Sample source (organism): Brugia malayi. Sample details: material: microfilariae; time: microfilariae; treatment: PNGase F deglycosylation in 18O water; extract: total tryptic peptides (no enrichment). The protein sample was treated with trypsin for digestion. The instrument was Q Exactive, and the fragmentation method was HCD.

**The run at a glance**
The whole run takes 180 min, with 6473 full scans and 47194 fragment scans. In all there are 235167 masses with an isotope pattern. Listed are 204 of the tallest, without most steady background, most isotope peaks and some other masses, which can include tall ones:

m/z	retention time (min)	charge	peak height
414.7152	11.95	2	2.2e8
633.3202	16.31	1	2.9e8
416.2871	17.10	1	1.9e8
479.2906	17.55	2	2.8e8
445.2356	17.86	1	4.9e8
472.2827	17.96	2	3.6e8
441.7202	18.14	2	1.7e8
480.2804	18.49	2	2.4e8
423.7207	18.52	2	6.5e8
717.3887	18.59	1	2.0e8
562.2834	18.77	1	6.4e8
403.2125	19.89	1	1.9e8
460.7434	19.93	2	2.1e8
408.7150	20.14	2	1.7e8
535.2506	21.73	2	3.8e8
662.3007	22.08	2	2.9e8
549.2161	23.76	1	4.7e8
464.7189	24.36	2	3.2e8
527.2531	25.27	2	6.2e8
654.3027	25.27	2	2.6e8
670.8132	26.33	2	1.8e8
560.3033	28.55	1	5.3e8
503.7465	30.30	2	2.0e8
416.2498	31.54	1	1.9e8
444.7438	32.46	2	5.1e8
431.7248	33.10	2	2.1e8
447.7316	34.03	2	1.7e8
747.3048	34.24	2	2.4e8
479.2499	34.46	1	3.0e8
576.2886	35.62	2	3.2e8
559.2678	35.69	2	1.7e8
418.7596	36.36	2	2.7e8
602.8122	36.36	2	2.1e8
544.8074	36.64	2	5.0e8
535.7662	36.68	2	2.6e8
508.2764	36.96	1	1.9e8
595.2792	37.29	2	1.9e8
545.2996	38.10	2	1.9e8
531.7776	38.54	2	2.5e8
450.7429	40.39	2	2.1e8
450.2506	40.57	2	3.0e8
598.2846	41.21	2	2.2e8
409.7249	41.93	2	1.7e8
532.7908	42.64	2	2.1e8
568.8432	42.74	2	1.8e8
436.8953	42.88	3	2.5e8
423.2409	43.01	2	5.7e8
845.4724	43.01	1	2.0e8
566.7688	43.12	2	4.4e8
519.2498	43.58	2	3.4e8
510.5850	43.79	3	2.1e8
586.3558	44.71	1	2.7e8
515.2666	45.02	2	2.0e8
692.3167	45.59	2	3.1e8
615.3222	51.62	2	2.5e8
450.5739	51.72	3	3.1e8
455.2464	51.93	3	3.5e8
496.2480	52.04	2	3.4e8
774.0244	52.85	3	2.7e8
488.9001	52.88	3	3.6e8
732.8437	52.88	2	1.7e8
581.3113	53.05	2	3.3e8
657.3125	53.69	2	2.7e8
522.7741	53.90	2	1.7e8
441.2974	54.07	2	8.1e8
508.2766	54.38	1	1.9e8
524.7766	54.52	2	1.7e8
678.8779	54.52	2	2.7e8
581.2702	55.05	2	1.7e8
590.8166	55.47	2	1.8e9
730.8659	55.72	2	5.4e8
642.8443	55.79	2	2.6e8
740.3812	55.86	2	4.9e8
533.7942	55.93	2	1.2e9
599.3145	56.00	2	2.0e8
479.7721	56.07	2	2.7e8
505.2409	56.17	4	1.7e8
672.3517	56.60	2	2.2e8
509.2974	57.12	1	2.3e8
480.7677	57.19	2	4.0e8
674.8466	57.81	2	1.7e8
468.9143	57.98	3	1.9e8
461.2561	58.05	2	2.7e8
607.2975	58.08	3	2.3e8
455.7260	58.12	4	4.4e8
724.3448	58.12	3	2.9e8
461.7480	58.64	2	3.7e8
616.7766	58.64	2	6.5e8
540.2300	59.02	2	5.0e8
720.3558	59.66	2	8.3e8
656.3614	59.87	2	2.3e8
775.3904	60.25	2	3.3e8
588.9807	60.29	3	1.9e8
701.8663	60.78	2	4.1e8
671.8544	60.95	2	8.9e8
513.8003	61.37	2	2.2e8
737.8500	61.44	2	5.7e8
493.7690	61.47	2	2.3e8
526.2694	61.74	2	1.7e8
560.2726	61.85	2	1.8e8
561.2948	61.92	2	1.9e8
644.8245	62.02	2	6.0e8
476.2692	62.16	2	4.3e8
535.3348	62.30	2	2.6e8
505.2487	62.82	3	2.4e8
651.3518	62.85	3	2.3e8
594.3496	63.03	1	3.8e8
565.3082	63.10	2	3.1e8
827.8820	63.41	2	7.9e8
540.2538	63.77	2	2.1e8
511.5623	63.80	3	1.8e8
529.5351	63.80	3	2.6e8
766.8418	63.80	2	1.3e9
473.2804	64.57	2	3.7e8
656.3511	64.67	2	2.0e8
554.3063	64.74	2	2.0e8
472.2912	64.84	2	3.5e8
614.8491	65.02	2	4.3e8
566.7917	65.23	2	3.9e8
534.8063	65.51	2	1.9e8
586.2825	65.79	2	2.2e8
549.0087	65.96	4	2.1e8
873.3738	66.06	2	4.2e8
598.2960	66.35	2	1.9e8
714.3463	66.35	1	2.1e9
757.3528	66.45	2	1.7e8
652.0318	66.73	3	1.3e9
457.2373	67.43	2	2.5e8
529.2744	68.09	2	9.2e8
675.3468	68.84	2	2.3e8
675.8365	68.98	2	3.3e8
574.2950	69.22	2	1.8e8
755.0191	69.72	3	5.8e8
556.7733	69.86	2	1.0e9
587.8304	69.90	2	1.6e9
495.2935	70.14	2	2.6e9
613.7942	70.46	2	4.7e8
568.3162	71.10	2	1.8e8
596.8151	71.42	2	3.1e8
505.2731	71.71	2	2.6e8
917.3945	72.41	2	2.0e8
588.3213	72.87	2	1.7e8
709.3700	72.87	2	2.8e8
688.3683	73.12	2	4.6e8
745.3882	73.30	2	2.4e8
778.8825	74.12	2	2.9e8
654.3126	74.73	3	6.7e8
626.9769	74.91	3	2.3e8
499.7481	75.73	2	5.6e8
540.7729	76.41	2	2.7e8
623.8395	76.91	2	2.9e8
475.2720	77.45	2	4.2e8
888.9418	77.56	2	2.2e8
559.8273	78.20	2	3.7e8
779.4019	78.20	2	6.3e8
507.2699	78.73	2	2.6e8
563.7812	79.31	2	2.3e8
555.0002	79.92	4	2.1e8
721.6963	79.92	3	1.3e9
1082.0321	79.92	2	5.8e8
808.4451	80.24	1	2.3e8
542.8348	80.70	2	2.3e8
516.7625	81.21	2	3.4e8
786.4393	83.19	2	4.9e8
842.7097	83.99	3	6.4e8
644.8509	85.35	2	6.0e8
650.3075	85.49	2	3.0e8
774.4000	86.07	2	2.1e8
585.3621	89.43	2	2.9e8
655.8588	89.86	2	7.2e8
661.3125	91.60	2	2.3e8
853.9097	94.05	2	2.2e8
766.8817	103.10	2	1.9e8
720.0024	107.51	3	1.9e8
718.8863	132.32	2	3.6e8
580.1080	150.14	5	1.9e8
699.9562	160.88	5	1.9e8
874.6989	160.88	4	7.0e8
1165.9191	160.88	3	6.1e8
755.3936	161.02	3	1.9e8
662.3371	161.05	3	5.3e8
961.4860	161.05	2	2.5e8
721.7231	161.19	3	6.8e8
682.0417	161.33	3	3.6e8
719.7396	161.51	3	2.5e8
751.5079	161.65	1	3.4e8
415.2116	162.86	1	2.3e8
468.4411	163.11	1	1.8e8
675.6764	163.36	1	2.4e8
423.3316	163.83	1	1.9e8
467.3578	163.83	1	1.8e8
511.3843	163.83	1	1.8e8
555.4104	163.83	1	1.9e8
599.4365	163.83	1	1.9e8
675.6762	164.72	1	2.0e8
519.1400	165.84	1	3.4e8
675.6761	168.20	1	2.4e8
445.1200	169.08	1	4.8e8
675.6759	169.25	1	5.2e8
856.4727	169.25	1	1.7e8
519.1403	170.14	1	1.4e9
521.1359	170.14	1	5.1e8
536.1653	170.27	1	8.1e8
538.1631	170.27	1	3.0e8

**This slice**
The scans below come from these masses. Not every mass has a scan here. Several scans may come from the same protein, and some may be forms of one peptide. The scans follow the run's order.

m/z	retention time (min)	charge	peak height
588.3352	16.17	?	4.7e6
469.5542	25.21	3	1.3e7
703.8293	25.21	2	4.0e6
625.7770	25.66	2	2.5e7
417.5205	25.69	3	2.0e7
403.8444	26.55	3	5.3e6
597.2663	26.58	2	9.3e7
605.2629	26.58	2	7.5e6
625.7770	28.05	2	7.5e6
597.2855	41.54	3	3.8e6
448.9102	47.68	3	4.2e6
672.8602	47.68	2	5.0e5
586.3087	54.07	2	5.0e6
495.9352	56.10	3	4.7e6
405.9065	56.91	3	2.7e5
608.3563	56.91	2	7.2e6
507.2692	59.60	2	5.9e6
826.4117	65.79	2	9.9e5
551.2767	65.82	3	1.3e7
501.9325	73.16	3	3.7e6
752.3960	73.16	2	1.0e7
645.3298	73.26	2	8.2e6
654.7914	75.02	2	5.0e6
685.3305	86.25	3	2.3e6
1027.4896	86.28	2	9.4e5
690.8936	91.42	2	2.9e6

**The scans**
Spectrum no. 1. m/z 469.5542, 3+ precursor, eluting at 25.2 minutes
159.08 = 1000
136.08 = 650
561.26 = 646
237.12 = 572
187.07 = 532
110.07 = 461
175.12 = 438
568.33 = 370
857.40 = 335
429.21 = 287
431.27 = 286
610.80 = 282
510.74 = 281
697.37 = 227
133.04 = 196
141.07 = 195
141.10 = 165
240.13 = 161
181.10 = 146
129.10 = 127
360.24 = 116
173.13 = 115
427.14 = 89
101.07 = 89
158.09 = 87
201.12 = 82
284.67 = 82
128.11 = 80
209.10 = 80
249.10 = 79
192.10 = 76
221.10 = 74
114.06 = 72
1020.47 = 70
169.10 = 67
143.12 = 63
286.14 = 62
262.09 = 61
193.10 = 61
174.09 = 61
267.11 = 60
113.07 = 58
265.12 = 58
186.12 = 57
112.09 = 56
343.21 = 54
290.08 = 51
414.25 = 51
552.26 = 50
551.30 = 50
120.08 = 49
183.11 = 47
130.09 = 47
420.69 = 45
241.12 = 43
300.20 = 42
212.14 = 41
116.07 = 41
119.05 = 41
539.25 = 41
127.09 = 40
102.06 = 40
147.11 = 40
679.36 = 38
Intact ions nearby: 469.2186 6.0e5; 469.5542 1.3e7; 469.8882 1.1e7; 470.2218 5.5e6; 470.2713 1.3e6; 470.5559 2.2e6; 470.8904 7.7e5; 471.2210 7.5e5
Assignment: DAVTYC[+57.0215]EHAK[+57.0215]R [probable, 90%]
Peak annotations: imm. E (102.06) | imm. H (110.07) | imm. R-NH3 (112.09) | imm. C(cam) (133.04) | imm. Y (136.08) | y1-NH3 (158.09) | a2 (159.08) | VT-CO internal (173.13) | y1 (175.12) | VT-H2O internal (183.11) | b2 (187.07) | VT internal (201.12) | HA internal (209.10) | TY-CO internal (237.12) | EH-H2O internal (249.10) | C[+57.0215]E-CO internal (262.09) | TY internal (265.12) | EH internal (267.11) | y4²⁺ (284.67) | b3 (286.14) | C[+57.0215]E internal (290.08) | y2-NH3 (343.21) | y2 (360.24) | y3-NH3 (414.25) | y6-NH3²⁺ (420.69) | C[+57.0215]EH internal (427.14) | y6²⁺ (429.21) | y3 (431.27) | y7²⁺ (510.74) | y4-NH3 (551.30) | y8-H2O²⁺ (552.26) | y8²⁺ (561.26) | y4 (568.33) | y9²⁺ (610.80) | y5-H2O (679.36) | y5 (697.37) | y6 (857.40) | y7 (1020.47)

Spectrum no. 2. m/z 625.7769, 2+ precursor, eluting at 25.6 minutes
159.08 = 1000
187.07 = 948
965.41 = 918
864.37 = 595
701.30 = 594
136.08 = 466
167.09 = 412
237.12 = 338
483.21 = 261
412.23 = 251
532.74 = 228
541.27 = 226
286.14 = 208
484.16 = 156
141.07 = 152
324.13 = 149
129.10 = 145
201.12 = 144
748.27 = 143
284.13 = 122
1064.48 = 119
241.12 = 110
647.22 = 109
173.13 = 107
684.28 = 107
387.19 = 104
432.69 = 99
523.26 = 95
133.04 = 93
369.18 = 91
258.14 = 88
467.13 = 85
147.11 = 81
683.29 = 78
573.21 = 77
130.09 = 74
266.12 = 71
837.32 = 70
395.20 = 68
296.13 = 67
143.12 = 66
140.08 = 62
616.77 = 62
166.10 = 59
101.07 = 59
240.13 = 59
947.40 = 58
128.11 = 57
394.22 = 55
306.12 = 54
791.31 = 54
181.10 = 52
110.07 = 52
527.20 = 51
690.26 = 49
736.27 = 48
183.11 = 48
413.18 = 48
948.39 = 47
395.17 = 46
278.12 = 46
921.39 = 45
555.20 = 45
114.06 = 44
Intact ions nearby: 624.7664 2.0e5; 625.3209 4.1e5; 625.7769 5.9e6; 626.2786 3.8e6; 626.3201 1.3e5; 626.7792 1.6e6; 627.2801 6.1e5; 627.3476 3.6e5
Compared with scan 1, this peptide measures about 156.10 Da lighter. Recurring here: that scan's b2 and b3. Moved by the same mass, divided by the ion's charge: scan 1's y4 to 412.23 (y3 here), y5 to 541.27 (y4 here), y6 to 701.30 (y5 here), y7 to 864.37 (y6 here), y7²⁺ to 432.69 (y6²⁺ here).
Assignment: DAVTYC[+57.0215]EH[+57.0215]AK [favoured, 75%]
Peak annotations: imm. H (110.07) | y1-H2O (129.10) | y1-NH3 (130.09) | imm. C(cam) (133.04) | imm. Y (136.08) | y1 (147.11) | a2 (159.08) | b2 (187.07) | y2-NH3 (201.12) | a3 (258.14) | H[+57.0215]A internal (266.12) | b3 (286.14) | EH[+57.0215]-CO internal (296.13) | EH[+57.0215]-H2O internal (306.12) | EH[+57.0215] internal (324.13) | b4-H2O (369.18) | b4 (387.19) | y3-H2O (394.22) | EH[+57.0215]A internal (395.17) | y3-NH3 (395.20) | y3 (412.23) | y6²⁺ (432.69) | y7²⁺ (483.21) | C[+57.0215]EH[+57.0215] internal (484.16) | y4-H2O (523.26) | y8²⁺ (532.74) | y4 (541.27) | C[+57.0215]EH[+57.0215]A internal (555.20) | precursor-H2O²⁺ (616.77) | YC[+57.0215]EH[+57.0215] internal (647.22) | y5-H2O (683.29) | y5-NH3 (684.28) | y5 (701.30) | y6 (864.37) | y7-H2O (947.40) | y7-NH3 (948.39) | y7 (965.41) | y8 (1064.48)

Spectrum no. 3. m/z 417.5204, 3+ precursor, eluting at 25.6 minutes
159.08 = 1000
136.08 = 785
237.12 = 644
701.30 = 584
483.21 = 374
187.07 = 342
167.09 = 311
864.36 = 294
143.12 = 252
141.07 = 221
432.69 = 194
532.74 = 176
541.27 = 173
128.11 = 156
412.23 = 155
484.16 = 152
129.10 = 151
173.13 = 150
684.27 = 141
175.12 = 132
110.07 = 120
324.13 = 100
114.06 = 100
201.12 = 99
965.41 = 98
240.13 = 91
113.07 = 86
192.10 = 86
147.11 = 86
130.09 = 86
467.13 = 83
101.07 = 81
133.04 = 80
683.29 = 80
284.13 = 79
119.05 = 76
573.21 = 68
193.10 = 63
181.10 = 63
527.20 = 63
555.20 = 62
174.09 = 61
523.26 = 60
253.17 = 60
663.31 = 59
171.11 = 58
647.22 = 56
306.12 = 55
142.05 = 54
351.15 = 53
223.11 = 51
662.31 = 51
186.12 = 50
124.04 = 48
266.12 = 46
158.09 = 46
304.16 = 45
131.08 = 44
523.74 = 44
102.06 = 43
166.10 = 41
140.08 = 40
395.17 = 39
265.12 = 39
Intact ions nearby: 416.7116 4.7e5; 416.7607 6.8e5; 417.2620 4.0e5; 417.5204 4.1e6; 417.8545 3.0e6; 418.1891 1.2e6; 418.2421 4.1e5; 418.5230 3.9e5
Against scan 1, this peptide measures about 156.10 Da lighter. Recurring here: scan 1's b2. Shifted by that mass, divided by the ion's charge: that scan's y4 to 412.23 (y3 here), y5 to 541.27 (y4 here), y6 to 701.30 (y5 here), y6²⁺ to 351.15 (y5²⁺ here), y7 to 864.36 (y6 here).
Assignment: DAVTYC[+57.0215]EH[+57.0215]AK [favoured, 75%]
Peak annotations: imm. E (102.06) | imm. H (110.07) | y1-H2O (129.10) | y1-NH3 (130.09) | imm. C(cam) (133.04) | imm. Y (136.08) | AV-CO internal (143.12) | y1 (147.11) | a2 (159.08) | AV internal (171.11) | b2 (187.07) | y2-NH3 (201.12) | TY-CO internal (237.12) | TY internal (265.12) | H[+57.0215]A internal (266.12) | EH[+57.0215]-H2O internal (306.12) | EH[+57.0215] internal (324.13) | y5²⁺ (351.15) | EH[+57.0215]A internal (395.17) | y3 (412.23) | y6²⁺ (432.69) | y7²⁺ (483.21) | C[+57.0215]EH[+57.0215] internal (484.16) | y4-H2O (523.26) | y8-H2O²⁺ (523.74) | y8²⁺ (532.74) | y4 (541.27) | C[+57.0215]EH[+57.0215]A internal (555.20) | YC[+57.0215]EH[+57.0215] internal (647.22) | y5-H2O (683.29) | y5-NH3 (684.27) | y5 (701.30) | y6 (864.36) | y7 (965.41)

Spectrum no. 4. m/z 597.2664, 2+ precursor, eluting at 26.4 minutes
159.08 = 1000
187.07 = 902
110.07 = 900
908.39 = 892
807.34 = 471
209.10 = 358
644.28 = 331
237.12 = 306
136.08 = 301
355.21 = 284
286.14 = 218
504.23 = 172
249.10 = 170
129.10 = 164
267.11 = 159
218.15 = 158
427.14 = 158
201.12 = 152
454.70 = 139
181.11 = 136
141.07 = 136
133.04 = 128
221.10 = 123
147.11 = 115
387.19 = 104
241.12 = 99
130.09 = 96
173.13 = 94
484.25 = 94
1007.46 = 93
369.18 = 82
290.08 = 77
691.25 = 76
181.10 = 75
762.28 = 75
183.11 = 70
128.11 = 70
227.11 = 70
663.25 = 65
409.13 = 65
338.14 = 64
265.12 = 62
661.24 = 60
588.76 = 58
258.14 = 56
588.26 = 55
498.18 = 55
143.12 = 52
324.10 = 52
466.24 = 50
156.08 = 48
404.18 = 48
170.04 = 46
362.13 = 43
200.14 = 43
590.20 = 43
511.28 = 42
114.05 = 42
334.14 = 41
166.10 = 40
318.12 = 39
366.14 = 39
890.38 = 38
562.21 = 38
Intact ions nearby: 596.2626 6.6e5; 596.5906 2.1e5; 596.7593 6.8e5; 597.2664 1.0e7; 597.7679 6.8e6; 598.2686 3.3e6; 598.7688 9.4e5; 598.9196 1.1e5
Against scan 1, this peptide measures about 213.12 Da lighter. Shared peaks include that scan's b2 and b3. Shifted by that mass: that scan's y2 to 147.11 (y1 here), y3 to 218.15 (y2 here), y4 to 355.21 (y3 here), y5 to 484.25 (y4 here), y6 to 644.28 (y5 here).
Assignment: DAVTYC[+57.0215]EHAK [secure, 99%]
Peak annotations: imm. H (110.07) | y1-H2O (129.10) | y1-NH3 (130.09) | imm. C(cam) (133.04) | imm. Y (136.08) | y1 (147.11) | a2 (159.08) | HA-CO internal (181.11) | b2 (187.07) | y2-H2O (200.14) | y2-NH3 (201.12) | HA internal (209.10) | y2 (218.15) | TY-CO internal (237.12) | EH-H2O internal (249.10) | a3 (258.14) | TY internal (265.12) | EH internal (267.11) | b3 (286.14) | C[+57.0215]E internal (290.08) | YC[+57.0215] internal (324.10) | EHA internal (338.14) | y3 (355.21) | b4-H2O (369.18) | b4 (387.19) | y6²⁺ (404.18) | C[+57.0215]EH-H2O internal (409.13) | C[+57.0215]EH internal (427.14) | y7²⁺ (454.70) | y4-H2O (466.24) | y4 (484.25) | C[+57.0215]EHA internal (498.18) | y8²⁺ (504.23) | precursor-H2O²⁺ (588.26) | precursor-H2O²⁺ isotope (588.76) | YC[+57.0215]EH internal (590.20) | y5 (644.28) | y6 (807.34) | y7-H2O (890.38) | y7 (908.39) | y8 (1007.46)

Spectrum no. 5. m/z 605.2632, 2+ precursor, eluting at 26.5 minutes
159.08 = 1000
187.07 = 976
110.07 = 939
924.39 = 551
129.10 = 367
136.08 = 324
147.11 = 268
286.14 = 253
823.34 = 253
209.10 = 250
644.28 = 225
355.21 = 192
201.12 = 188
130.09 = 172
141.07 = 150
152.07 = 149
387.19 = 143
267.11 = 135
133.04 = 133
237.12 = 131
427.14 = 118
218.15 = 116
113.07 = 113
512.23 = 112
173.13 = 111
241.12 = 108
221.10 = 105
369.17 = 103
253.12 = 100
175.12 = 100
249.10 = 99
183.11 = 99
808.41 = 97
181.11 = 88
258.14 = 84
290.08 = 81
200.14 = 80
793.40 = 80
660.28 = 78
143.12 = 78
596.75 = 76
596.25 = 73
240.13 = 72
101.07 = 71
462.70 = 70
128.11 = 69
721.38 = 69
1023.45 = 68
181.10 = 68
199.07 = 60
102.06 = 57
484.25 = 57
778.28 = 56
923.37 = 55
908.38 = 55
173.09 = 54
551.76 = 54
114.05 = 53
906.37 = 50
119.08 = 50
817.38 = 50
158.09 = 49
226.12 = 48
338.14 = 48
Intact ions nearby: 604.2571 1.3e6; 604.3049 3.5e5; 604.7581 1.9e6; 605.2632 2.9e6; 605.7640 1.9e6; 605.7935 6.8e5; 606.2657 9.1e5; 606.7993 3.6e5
Assignment: unassigned

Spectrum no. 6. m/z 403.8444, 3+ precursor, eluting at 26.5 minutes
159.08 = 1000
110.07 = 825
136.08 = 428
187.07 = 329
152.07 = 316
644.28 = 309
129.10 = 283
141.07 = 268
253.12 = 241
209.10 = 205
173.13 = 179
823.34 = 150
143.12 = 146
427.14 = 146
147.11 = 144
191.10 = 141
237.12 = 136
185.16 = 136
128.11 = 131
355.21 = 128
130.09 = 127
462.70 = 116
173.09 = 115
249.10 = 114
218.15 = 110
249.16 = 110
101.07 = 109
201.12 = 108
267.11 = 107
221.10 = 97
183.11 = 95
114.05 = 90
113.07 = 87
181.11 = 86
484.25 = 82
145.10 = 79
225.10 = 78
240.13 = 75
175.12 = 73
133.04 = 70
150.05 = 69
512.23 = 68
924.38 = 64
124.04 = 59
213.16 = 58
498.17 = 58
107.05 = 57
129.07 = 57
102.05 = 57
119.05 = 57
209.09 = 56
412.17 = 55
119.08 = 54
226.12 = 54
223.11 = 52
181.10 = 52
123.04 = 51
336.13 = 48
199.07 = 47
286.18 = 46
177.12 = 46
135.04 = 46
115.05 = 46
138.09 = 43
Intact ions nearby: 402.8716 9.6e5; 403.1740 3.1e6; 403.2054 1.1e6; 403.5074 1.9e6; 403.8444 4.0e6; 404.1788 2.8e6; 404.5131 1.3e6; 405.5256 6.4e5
Assignment: unassigned

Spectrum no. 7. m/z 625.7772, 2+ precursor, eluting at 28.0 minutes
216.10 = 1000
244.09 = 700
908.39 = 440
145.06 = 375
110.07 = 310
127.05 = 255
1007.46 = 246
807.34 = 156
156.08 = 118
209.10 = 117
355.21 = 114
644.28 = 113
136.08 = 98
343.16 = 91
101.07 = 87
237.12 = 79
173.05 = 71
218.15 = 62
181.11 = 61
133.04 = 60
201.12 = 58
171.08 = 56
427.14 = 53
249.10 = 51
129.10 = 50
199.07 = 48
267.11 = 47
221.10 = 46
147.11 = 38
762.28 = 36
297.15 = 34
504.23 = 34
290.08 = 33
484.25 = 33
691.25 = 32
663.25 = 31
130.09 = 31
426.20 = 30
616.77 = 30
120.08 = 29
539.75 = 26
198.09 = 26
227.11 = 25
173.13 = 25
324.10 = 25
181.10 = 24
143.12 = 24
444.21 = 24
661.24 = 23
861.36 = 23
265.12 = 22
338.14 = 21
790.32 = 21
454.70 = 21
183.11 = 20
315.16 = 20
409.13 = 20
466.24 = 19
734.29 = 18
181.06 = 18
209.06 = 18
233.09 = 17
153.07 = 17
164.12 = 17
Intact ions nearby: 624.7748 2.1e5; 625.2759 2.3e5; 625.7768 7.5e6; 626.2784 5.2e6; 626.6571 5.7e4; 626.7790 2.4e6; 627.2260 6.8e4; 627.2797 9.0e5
Against scan 4, this peptide measures about 57.02 Da heavier. Recurring here: that scan's y3, y4, y5, y6, y7, y7²⁺, y8 and y8²⁺. Shifted by that mass: that scan's b2 to 244.09, b3 to 343.16, b4 to 444.21.
Assignment: [+57.0215]-DAVTYC[+57.0215]EHAK [favoured, 75%]; D[+57.0215]AVTYC[+57.0215]EHAK [outside chance, 15%]
Localization is not certain.
Peak annotations (first sequence): imm. H (110.07) | y1-H2O (129.10) | y1-NH3 (130.09) | imm. C(cam) (133.04) | imm. Y (136.08) | a1 (145.06) | y1 (147.11) | b1 (173.05) | HA-CO internal (181.11) | y2-NH3 (201.12) | HA internal (209.10) | a2 (216.10) | y2 (218.15) | TY-CO internal (237.12) | b2 (244.09) | EH-H2O internal (249.10) | TY internal (265.12) | EH internal (267.11) | C[+57.0215]E internal (290.08) | a3 (315.16) | YC[+57.0215] internal (324.10) | EHA internal (338.14) | b3 (343.16) | y3 (355.21) | C[+57.0215]EH-H2O internal (409.13) | b4-H2O (426.20) | C[+57.0215]EH internal (427.14) | b4 (444.21) | y7²⁺ (454.70) | y4-H2O (466.24) | y4 (484.25) | y8²⁺ (504.23) | y9²⁺ (539.75) | precursor-H2O²⁺ (616.77) | y5 (644.28) | y6-NH3 (790.32) | y6 (807.34) | y7 (908.39) | y8 (1007.46)

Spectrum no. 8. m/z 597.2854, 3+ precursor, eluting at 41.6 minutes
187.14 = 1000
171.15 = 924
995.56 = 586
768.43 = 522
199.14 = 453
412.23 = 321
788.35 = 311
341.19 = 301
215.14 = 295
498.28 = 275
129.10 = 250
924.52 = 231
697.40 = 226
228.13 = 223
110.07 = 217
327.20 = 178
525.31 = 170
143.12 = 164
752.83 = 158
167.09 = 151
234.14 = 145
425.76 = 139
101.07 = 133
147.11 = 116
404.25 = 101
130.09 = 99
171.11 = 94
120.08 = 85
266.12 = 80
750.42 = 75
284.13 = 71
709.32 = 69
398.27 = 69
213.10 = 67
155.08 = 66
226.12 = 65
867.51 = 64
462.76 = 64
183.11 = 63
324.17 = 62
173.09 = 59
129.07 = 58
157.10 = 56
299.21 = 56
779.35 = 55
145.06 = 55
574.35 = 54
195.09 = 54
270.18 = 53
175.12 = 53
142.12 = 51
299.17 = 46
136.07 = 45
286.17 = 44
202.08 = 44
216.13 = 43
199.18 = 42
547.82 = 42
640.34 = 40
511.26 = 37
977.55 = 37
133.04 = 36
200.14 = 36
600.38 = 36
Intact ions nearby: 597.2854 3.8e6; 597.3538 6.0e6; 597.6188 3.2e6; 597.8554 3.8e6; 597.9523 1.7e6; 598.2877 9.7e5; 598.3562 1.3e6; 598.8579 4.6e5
Assignment: TLASGGSC[+57.0215]TDEHGIGISK [probable, 90%]
Peak annotations: imm. H (110.07) | y1-H2O (129.10) | y1-NH3 (130.09) | imm. C(cam) (133.04) | y1 (147.11) | a2 (187.14) | SGG internal (202.08) | b2 (215.14) | y2-H2O (216.13) | GIG internal (228.13) | y2 (234.14) | b3 (286.17) | y4 (404.25) | y6 (574.35) | y14²⁺ (709.32) | y15²⁺ (752.83) | y16-H2O²⁺ (779.35) | y16²⁺ (788.35)

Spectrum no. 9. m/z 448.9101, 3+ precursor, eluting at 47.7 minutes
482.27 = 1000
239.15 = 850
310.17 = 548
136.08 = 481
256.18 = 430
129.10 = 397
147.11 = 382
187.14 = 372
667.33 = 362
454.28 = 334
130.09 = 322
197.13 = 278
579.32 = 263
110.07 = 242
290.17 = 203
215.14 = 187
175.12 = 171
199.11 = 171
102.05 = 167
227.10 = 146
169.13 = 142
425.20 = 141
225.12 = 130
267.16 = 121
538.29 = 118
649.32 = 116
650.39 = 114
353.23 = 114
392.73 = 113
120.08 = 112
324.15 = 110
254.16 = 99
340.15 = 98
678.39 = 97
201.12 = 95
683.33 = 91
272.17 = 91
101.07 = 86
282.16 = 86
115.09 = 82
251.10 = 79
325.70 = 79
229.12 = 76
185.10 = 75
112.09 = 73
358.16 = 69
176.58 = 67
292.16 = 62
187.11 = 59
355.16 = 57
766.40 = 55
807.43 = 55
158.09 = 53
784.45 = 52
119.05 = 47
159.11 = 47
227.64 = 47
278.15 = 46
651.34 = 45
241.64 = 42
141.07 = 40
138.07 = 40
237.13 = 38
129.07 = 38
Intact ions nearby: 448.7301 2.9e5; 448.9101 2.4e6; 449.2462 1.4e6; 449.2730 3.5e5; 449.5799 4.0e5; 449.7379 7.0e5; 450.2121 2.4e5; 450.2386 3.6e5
Assignment: VRPEPVELDYK [secure, 99%]
Peak annotations: imm. E (102.05) | imm. R-NH3 (112.09) | b2-NH3²⁺ (120.08) | y1-H2O (129.10) | y1-NH3 (130.09) | imm. Y (136.08) | y1 (147.11) | PV-CO internal (169.13) | PV internal (197.13) | PE-CO internal (199.11) | VE-CO internal (201.12) | PE internal (227.10) | VE internal (229.12) | b2-NH3 (239.15) | b4²⁺ (241.64) | RP internal (254.16) | b2 (256.18) | b5²⁺ (290.17) | y2-H2O (292.16) | y2 (310.17) | PEP internal (324.15) | ELD-H2O internal (340.15) | b3 (353.23) | ELD internal (358.16) | y3 (425.20) | a4 (454.28) | b4 (482.27) | y4 (538.29) | b5 (579.32) | y5-H2O (649.32) | a6 (650.39) | y5 (667.33) | b6 (678.39) | y6 (766.40) | b7 (807.43)

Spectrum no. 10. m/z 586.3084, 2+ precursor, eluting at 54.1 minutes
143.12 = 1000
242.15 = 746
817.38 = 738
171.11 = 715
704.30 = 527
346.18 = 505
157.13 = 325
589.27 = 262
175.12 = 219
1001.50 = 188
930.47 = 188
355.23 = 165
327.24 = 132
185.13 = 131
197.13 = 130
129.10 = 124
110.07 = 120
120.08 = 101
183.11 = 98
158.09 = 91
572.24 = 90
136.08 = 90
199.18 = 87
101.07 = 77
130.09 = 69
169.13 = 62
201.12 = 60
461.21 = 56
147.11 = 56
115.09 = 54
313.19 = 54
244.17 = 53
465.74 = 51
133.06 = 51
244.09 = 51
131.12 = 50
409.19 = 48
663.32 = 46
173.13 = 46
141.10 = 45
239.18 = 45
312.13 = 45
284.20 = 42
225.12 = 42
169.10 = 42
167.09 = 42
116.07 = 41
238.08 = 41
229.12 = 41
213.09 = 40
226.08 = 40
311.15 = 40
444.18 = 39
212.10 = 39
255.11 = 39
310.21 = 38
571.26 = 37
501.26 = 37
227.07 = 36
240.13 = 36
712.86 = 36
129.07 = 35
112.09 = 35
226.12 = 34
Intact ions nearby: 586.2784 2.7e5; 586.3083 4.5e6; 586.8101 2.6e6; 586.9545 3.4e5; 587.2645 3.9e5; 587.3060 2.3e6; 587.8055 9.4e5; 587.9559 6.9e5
Assignment: GIAILDQDGNR [secure, 99%]
Peak annotations: imm. Q (101.07) | imm. R-NH3 (112.09) | a2 (143.12) | IA-CO internal (157.13) | y1-NH3 (158.09) | b2 (171.11) | y1 (175.12) | IA internal (185.13) | LD-CO internal (201.12) | LD internal (229.12) | b3 (242.15) | DQ internal (244.09) | a4 (327.24) | y3 (346.18) | b4 (355.23) | y7²⁺ (409.19) | y4-NH3 (444.18) | y4 (461.21) | y8²⁺ (465.74) | y9²⁺ (501.26) | y5-H2O (571.26) | y5-NH3 (572.24) | y5 (589.27) | y6 (704.30) | y7 (817.38) | y8 (930.47) | y9 (1001.50)

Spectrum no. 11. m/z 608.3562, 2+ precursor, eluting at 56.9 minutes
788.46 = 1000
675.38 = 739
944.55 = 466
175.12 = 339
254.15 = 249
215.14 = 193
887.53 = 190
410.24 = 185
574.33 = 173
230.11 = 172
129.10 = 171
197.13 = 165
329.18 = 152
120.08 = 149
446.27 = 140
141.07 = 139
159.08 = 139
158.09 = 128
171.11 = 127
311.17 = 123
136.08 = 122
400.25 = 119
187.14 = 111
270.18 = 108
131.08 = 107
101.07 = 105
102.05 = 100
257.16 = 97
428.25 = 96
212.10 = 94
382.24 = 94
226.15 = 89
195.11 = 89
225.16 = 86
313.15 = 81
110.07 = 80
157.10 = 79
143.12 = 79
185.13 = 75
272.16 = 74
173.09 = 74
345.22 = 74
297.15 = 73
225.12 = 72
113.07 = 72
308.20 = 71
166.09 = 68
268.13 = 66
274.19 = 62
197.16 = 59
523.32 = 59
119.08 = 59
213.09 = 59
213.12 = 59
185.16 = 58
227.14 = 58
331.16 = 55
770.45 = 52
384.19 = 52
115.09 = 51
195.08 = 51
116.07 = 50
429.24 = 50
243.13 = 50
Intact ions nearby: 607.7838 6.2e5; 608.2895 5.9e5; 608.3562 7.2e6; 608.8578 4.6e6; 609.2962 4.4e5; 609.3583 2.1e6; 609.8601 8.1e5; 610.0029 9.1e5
Assignment: GTLGVITQTAVR [secure, 99%]
Peak annotations: imm. Q (101.07) | GV-CO internal (129.10) | a2 (131.08) | b2-H2O (141.07) | LG-CO internal (143.12) | GV internal (157.10) | y1-NH3 (158.09) | b2 (159.08) | LG internal (171.11) | TA internal (173.09) | y1 (175.12) | TL-CO internal (187.14) | TL-H2O internal (197.13) | TQ-H2O internal (212.10) | TL internal (215.14) | TQ internal (230.11) | b3-H2O (254.15) | y2-NH3 (257.16) | LGV internal (270.18) | b3 (272.16) | y2 (274.19) | b4-H2O (311.17) | TQT-H2O internal (313.15) | b4 (329.18) | TQT internal (331.16) | y3 (345.22) | a5 (400.25) | b5-H2O (410.24) | b5 (428.25) | y4-NH3 (429.24) | y4 (446.27) | b6-H2O (523.32) | y5 (574.33) | y6 (675.38) | y7 (788.46) | y8 (887.53) | y9 (944.55)

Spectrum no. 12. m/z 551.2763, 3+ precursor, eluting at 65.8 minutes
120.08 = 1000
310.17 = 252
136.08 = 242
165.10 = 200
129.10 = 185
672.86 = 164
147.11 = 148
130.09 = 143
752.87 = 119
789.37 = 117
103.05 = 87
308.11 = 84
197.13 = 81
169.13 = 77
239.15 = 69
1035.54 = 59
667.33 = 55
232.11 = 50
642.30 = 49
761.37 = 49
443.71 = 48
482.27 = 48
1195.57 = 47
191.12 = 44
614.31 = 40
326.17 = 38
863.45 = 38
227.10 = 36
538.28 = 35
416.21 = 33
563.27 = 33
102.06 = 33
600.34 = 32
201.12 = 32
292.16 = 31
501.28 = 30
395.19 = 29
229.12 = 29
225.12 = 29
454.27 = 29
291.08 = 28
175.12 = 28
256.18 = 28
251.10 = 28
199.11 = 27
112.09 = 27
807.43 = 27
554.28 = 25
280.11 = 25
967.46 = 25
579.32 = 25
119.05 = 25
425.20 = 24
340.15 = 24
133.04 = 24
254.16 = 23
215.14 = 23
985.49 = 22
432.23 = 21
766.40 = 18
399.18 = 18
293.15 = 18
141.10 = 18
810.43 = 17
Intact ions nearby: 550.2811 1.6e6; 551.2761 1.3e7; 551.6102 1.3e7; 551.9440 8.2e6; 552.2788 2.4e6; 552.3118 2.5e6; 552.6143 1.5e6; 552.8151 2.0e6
Against scan 9, this peptide measures about 307.10 Da heavier. Recurring here: that scan's y1, y2, y3, y4, y5 and y6. Moved by the same mass, divided by the ion's charge: that scan's b2 to 563.27 (b4 here), b4 to 789.37 (b6 here), b4²⁺ to 395.19 (b6²⁺ here), b5²⁺ to 443.71 (b7²⁺ here), b6 to 985.49 (b8 here).
Assignment: FC[+57.0215]VRPEPVELDYK [secure, 99%]
Peak annotations: imm. E (102.06) | imm. R-NH3 (112.09) | imm. F (120.08) | y1-H2O (129.10) | y1-NH3 (130.09) | imm. C(cam) (133.04) | imm. Y (136.08) | y1 (147.11) | PV-CO internal (169.13) | PV internal (197.13) | PE-CO internal (199.11) | VE-CO internal (201.12) | PE internal (227.10) | VE internal (229.12) | RP internal (254.16) | VR internal (256.18) | a2 (280.11) | y2-H2O (292.16) | y2-NH3 (293.15) | b2 (308.11) | y2 (310.17) | EPV internal (326.17) | b6²⁺ (395.19) | C[+57.0215]VR internal (416.21) | y3 (425.20) | y7²⁺ (432.23) | b7²⁺ (443.71) | VRPE internal (482.27) | y4 (538.28) | PVELD internal (554.28) | b4 (563.27) | b10²⁺ (614.31) | y5 (667.33) | y11²⁺ (672.86) | y12²⁺ (752.87) | a6 (761.37) | y6 (766.40) | b6 (789.37) | y7 (863.45) | b8 (985.49)

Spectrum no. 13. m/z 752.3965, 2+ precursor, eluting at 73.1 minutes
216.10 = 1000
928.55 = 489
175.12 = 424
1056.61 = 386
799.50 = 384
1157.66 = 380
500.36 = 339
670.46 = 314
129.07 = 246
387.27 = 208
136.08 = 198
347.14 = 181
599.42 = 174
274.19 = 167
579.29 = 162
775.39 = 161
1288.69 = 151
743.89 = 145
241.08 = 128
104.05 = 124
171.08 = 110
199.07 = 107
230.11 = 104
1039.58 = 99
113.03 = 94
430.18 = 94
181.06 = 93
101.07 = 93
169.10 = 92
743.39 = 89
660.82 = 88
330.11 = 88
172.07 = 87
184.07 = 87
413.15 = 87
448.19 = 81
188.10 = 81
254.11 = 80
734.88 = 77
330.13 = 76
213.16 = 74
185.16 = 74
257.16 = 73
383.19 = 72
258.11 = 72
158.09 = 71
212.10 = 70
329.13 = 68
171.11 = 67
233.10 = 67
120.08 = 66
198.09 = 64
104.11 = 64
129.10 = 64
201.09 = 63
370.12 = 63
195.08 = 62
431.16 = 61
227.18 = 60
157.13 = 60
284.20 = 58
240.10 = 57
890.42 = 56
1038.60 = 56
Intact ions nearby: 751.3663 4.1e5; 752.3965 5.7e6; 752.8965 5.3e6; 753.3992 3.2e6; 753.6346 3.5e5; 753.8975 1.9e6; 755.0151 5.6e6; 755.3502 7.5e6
Assignment: TNMTQEEAVLLVR [secure, 99%]
Peak annotations: imm. Q (101.07) | imm. M (104.05) | y1-NH3 (158.09) | AV internal (171.11) | y1 (175.12) | VL-CO internal (185.16) | a2 (188.10) | b2-H2O (198.09) | b2-NH3 (199.07) | EA internal (201.09) | TQ-H2O internal (212.10) | VL internal (213.16) | b2 (216.10) | LL internal (227.18) | TQ internal (230.11) | MT internal (233.10) | QE-H2O internal (240.10) | y2-NH3 (257.16) | QE internal (258.11) | y2 (274.19) | AVL internal (284.20) | b3-H2O (329.13) | b3-NH3 (330.11) | EEA internal (330.13) | b3 (347.14) | y3 (387.27) | b4-H2O (430.18) | b4-NH3 (431.16) | b4 (448.19) | y4 (500.36) | y5 (599.42) | y6 (670.46) | precursor-H2O²⁺ (743.39) | precursor-NH3²⁺ (743.89) | y7 (799.50) | y8 (928.55) | y9-H2O (1038.60) | y9-NH3 (1039.58) | y9 (1056.61) | y10 (1157.66) | y11 (1288.69)

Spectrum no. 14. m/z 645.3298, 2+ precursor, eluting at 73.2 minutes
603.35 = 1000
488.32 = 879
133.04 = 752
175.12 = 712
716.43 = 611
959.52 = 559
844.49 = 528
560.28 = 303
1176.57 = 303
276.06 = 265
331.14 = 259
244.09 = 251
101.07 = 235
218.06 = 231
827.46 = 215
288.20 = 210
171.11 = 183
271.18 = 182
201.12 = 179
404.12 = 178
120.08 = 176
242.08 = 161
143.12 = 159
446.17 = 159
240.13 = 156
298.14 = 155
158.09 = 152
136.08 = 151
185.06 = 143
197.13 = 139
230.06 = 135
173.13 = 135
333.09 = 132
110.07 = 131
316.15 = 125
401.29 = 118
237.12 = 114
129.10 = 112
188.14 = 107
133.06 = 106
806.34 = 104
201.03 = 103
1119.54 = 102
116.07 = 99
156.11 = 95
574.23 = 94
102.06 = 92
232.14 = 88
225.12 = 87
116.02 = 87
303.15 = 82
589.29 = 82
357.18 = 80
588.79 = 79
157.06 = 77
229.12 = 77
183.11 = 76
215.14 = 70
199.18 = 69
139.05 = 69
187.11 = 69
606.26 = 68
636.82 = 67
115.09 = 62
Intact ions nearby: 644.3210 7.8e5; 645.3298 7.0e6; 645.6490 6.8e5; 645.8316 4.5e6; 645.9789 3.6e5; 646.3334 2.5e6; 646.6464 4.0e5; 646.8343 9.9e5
Assignment: LGC[+57.0215]DQIDSLIR [secure, 99%]
Peak annotations: imm. Q (101.07) | imm. C(cam) (133.04) | a2 (143.12) | y1-NH3 (158.09) | b2 (171.11) | SL-CO internal (173.13) | y1 (175.12) | SL-H2O internal (183.11) | SL internal (201.12) | GC[+57.0215] internal (218.06) | ID internal (229.12) | DQ internal (244.09) | y2-NH3 (271.18) | C[+57.0215]D internal (276.06) | y2 (288.20) | IDS-H2O internal (298.14) | a3 (303.15) | IDS internal (316.15) | b3 (331.14) | GC[+57.0215]D internal (333.09) | DQI internal (357.18) | y3 (401.29) | C[+57.0215]DQ internal (404.12) | b4 (446.17) | y4 (488.32) | y9²⁺ (560.28) | b5 (574.23) | y10²⁺ (588.79) | y10²⁺ isotope (589.29) | y5 (603.35) | y6 (716.43) | y7-NH3 (827.46) | y7 (844.49) | y8 (959.52) | y9 (1119.54) | y10 (1176.57)

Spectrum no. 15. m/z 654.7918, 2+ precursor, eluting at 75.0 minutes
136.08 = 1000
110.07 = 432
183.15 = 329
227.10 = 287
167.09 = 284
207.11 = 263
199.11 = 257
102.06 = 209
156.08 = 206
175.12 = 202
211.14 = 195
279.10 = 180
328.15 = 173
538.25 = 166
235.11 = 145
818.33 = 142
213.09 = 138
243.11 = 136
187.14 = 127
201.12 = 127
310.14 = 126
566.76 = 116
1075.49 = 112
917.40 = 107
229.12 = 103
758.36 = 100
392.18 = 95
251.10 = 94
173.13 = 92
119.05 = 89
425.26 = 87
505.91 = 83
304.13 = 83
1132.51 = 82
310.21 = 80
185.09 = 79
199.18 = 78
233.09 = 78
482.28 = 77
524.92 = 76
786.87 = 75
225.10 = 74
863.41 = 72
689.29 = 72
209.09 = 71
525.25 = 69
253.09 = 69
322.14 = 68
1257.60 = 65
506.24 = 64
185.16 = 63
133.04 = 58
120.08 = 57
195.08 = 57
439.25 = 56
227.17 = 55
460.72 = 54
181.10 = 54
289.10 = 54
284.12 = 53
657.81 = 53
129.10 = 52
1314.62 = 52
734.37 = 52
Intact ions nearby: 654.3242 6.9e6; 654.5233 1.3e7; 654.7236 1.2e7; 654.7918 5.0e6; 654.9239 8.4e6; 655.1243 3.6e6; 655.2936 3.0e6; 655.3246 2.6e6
Assignment: YDIVESMDISH [secure, 99%]
Peak annotations: imm. E (102.06) | imm. H (110.07) | imm. Y (136.08) | y1 (156.08) | y2-H2O (225.10) | y2 (243.11) | a2 (251.10) | b2 (279.10) | b3 (392.18) | y6 (689.29) | y7 (818.33) | y8 (917.40)

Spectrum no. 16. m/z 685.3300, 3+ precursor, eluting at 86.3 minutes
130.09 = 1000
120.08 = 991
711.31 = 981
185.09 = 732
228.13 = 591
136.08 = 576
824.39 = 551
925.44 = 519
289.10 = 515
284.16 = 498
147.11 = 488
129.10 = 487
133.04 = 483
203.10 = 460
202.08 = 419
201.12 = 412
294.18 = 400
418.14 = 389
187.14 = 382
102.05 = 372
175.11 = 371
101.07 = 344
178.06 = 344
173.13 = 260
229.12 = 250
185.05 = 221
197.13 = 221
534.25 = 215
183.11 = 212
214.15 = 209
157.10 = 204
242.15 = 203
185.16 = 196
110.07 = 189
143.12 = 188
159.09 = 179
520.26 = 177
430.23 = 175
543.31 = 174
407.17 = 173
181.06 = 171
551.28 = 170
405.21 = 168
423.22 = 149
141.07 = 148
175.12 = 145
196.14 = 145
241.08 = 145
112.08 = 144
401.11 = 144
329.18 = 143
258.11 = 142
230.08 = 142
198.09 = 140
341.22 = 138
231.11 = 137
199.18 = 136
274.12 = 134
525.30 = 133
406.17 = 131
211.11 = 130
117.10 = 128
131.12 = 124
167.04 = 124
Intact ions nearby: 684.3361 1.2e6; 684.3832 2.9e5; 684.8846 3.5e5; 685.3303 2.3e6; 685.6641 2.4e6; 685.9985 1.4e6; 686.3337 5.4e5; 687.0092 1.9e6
Assignment: TTVQLLDDNETIC[+57.0215]QEFK [secure, 99%]
Peak annotations: imm. Q (101.07) | imm. E (102.05) | imm. F (120.08) | y1-H2O (129.10) | y1-NH3 (130.09) | imm. C(cam) (133.04) | y1 (147.11) | TV-CO internal (173.13) | a2 (175.11) | TV-H2O internal (183.11) | b2-H2O (185.09) | TV internal (201.12) | DN-CO internal (202.08) | b2 (203.10) | QL-CO internal (214.15) | VQ internal (228.13) | LD internal (229.12) | DN internal (230.08) | QL internal (242.15) | QE internal (258.11) | IC[+57.0215] internal (274.12) | b3-H2O (284.16) | C[+57.0215]Q internal (289.10) | y2 (294.18) | TVQ internal (329.18) | VQL internal (341.22) | y3-H2O (405.21) | C[+57.0215]QE internal (418.14) | y3 (423.22) | b4 (430.23) | b5-H2O (525.30) | y4-NH3 (534.25) | b5 (543.31) | y4 (551.28) | y5 (711.31) | y6 (824.39) | y7 (925.44)

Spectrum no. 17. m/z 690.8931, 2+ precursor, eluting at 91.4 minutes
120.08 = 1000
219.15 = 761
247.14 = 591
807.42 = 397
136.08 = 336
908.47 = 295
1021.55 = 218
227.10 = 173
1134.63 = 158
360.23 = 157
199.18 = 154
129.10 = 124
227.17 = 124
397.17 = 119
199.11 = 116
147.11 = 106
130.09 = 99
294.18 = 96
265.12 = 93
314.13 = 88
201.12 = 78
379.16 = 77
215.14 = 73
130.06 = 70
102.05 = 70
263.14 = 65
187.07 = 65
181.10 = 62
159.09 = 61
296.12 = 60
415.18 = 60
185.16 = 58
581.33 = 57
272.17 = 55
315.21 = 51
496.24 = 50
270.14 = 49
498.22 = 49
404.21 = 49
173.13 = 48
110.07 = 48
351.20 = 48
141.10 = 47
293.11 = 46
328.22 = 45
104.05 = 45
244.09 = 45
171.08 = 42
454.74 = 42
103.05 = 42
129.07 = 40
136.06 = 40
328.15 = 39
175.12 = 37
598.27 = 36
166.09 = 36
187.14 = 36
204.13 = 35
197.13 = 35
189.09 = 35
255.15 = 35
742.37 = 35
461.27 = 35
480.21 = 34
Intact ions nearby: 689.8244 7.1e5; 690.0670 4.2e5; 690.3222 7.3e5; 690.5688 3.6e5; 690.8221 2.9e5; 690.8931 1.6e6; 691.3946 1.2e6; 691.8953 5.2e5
Assignment: FVIITPESTVFK [secure, 99%]
Peak annotations: imm. E (102.05) | imm. F (120.08) | y1-H2O (129.10) | y1-NH3 (130.09) | y1 (147.11) | ST-H2O internal (171.08) | TV-CO internal (173.13) | TP-H2O internal (181.10) | IT-CO internal (187.14) | ST internal (189.09) | IT-H2O internal (197.13) | TP internal (199.11) | II-CO internal (199.18) | TV internal (201.12) | IT internal (215.14) | a2 (219.15) | PE internal (227.10) | II internal (227.17) | b2 (247.14) | y2 (294.18) | PES-H2O internal (296.12) | PES internal (314.13) | TPE internal (328.15) | IIT internal (328.22) | b3 (360.23) | y7²⁺ (404.21) | TPES internal (415.18) | y8²⁺ (454.74) | y5 (581.33) | y7 (807.42) | y8 (908.47) | y9 (1021.55) | y10 (1134.63)

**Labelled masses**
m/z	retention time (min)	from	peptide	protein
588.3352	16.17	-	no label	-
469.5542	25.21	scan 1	DAVTYC[+57.0215]EHAK[+57.0215]R	Histone H4 (A0A1P6C053)
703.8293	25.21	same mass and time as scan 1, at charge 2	DAVTYC[+57.0215]EHAK[+57.0215]R	Histone H4 (A0A1P6C053)
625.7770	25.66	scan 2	DAVTYC[+57.0215]EH[+57.0215]AK (uncertain)	Histone H4 (A0A1P6C053), if the peptide is right
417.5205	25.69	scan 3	DAVTYC[+57.0215]EH[+57.0215]AK (uncertain)	Histone H4 (A0A1P6C053), if the peptide is right
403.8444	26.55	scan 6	no label	-
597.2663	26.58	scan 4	DAVTYC[+57.0215]EHAK	Histone H4 (A0A1P6C053)
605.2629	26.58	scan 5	no label	-
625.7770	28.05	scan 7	[+57.0215]-DAVTYC[+57.0215]EHAK (site uncertain)	Histone H4 (A0A1P6C053)
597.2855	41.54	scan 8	TLASGGSC[+57.0215]TDEHGIGISK	D-lactate dehydrogenase (cytochrome) (A0A1P6BYY1)
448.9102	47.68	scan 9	VRPEPVELDYK	bma-pbs-2
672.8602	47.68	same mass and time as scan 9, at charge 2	VRPEPVELDYK	bma-pbs-2
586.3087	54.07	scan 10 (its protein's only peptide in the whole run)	GIAILDQDGNR	bma-copz-1 (rests on one peptide)
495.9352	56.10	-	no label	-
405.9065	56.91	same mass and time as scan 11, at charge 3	GTLGVITQTAVR	D-lactate dehydrogenase (cytochrome) (A0A1P6BYY1)
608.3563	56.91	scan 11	GTLGVITQTAVR	D-lactate dehydrogenase (cytochrome) (A0A1P6BYY1)
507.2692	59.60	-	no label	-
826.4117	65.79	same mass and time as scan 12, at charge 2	FC[+57.0215]VRPEPVELDYK	bma-pbs-2
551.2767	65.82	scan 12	FC[+57.0215]VRPEPVELDYK	bma-pbs-2
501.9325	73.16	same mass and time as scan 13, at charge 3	TNMTQEEAVLLVR	bma-pbs-2
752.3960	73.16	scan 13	TNMTQEEAVLLVR	bma-pbs-2
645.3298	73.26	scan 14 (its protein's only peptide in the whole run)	LGC[+57.0215]DQIDSLIR	Uncharacterized protein (A0A4E9FF39) (rests on one peptide)
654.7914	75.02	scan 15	YDIVESMDISH	bma-pbs-2
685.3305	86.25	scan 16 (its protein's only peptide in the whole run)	TTVQLLDDNETIC[+57.0215]QEFK	Bma-frm-4 (rests on one peptide)
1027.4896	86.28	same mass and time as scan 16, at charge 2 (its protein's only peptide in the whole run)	TTVQLLDDNETIC[+57.0215]QEFK	Bma-frm-4 (rests on one peptide)
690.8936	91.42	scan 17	FVIITPESTVFK	bma-pbs-2

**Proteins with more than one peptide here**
- Scans 1, 4 and 7: 2 peptides of Histone H4 (Bm4113, A0A1P6C053). These scans cover residues 69-79 of its 138 residues. Scans 2 and 3 may belong here too.
- Scans 8 and 11: 2 peptides of D-lactate dehydrogenase (cytochrome) (Bm1_34710, A0A1P6BYY1). These scans cover residues 211-222 and 417-434 of its 472 residues.
- Scans 9, 12, 13, 15 and 17: 5 peptides of proteasome endopeptidase complex (bma-pbs-2, A0A0J9XUD6). These scans cover residues 186-198, 217-228, 235-247 and 263-273 of its 273 residues.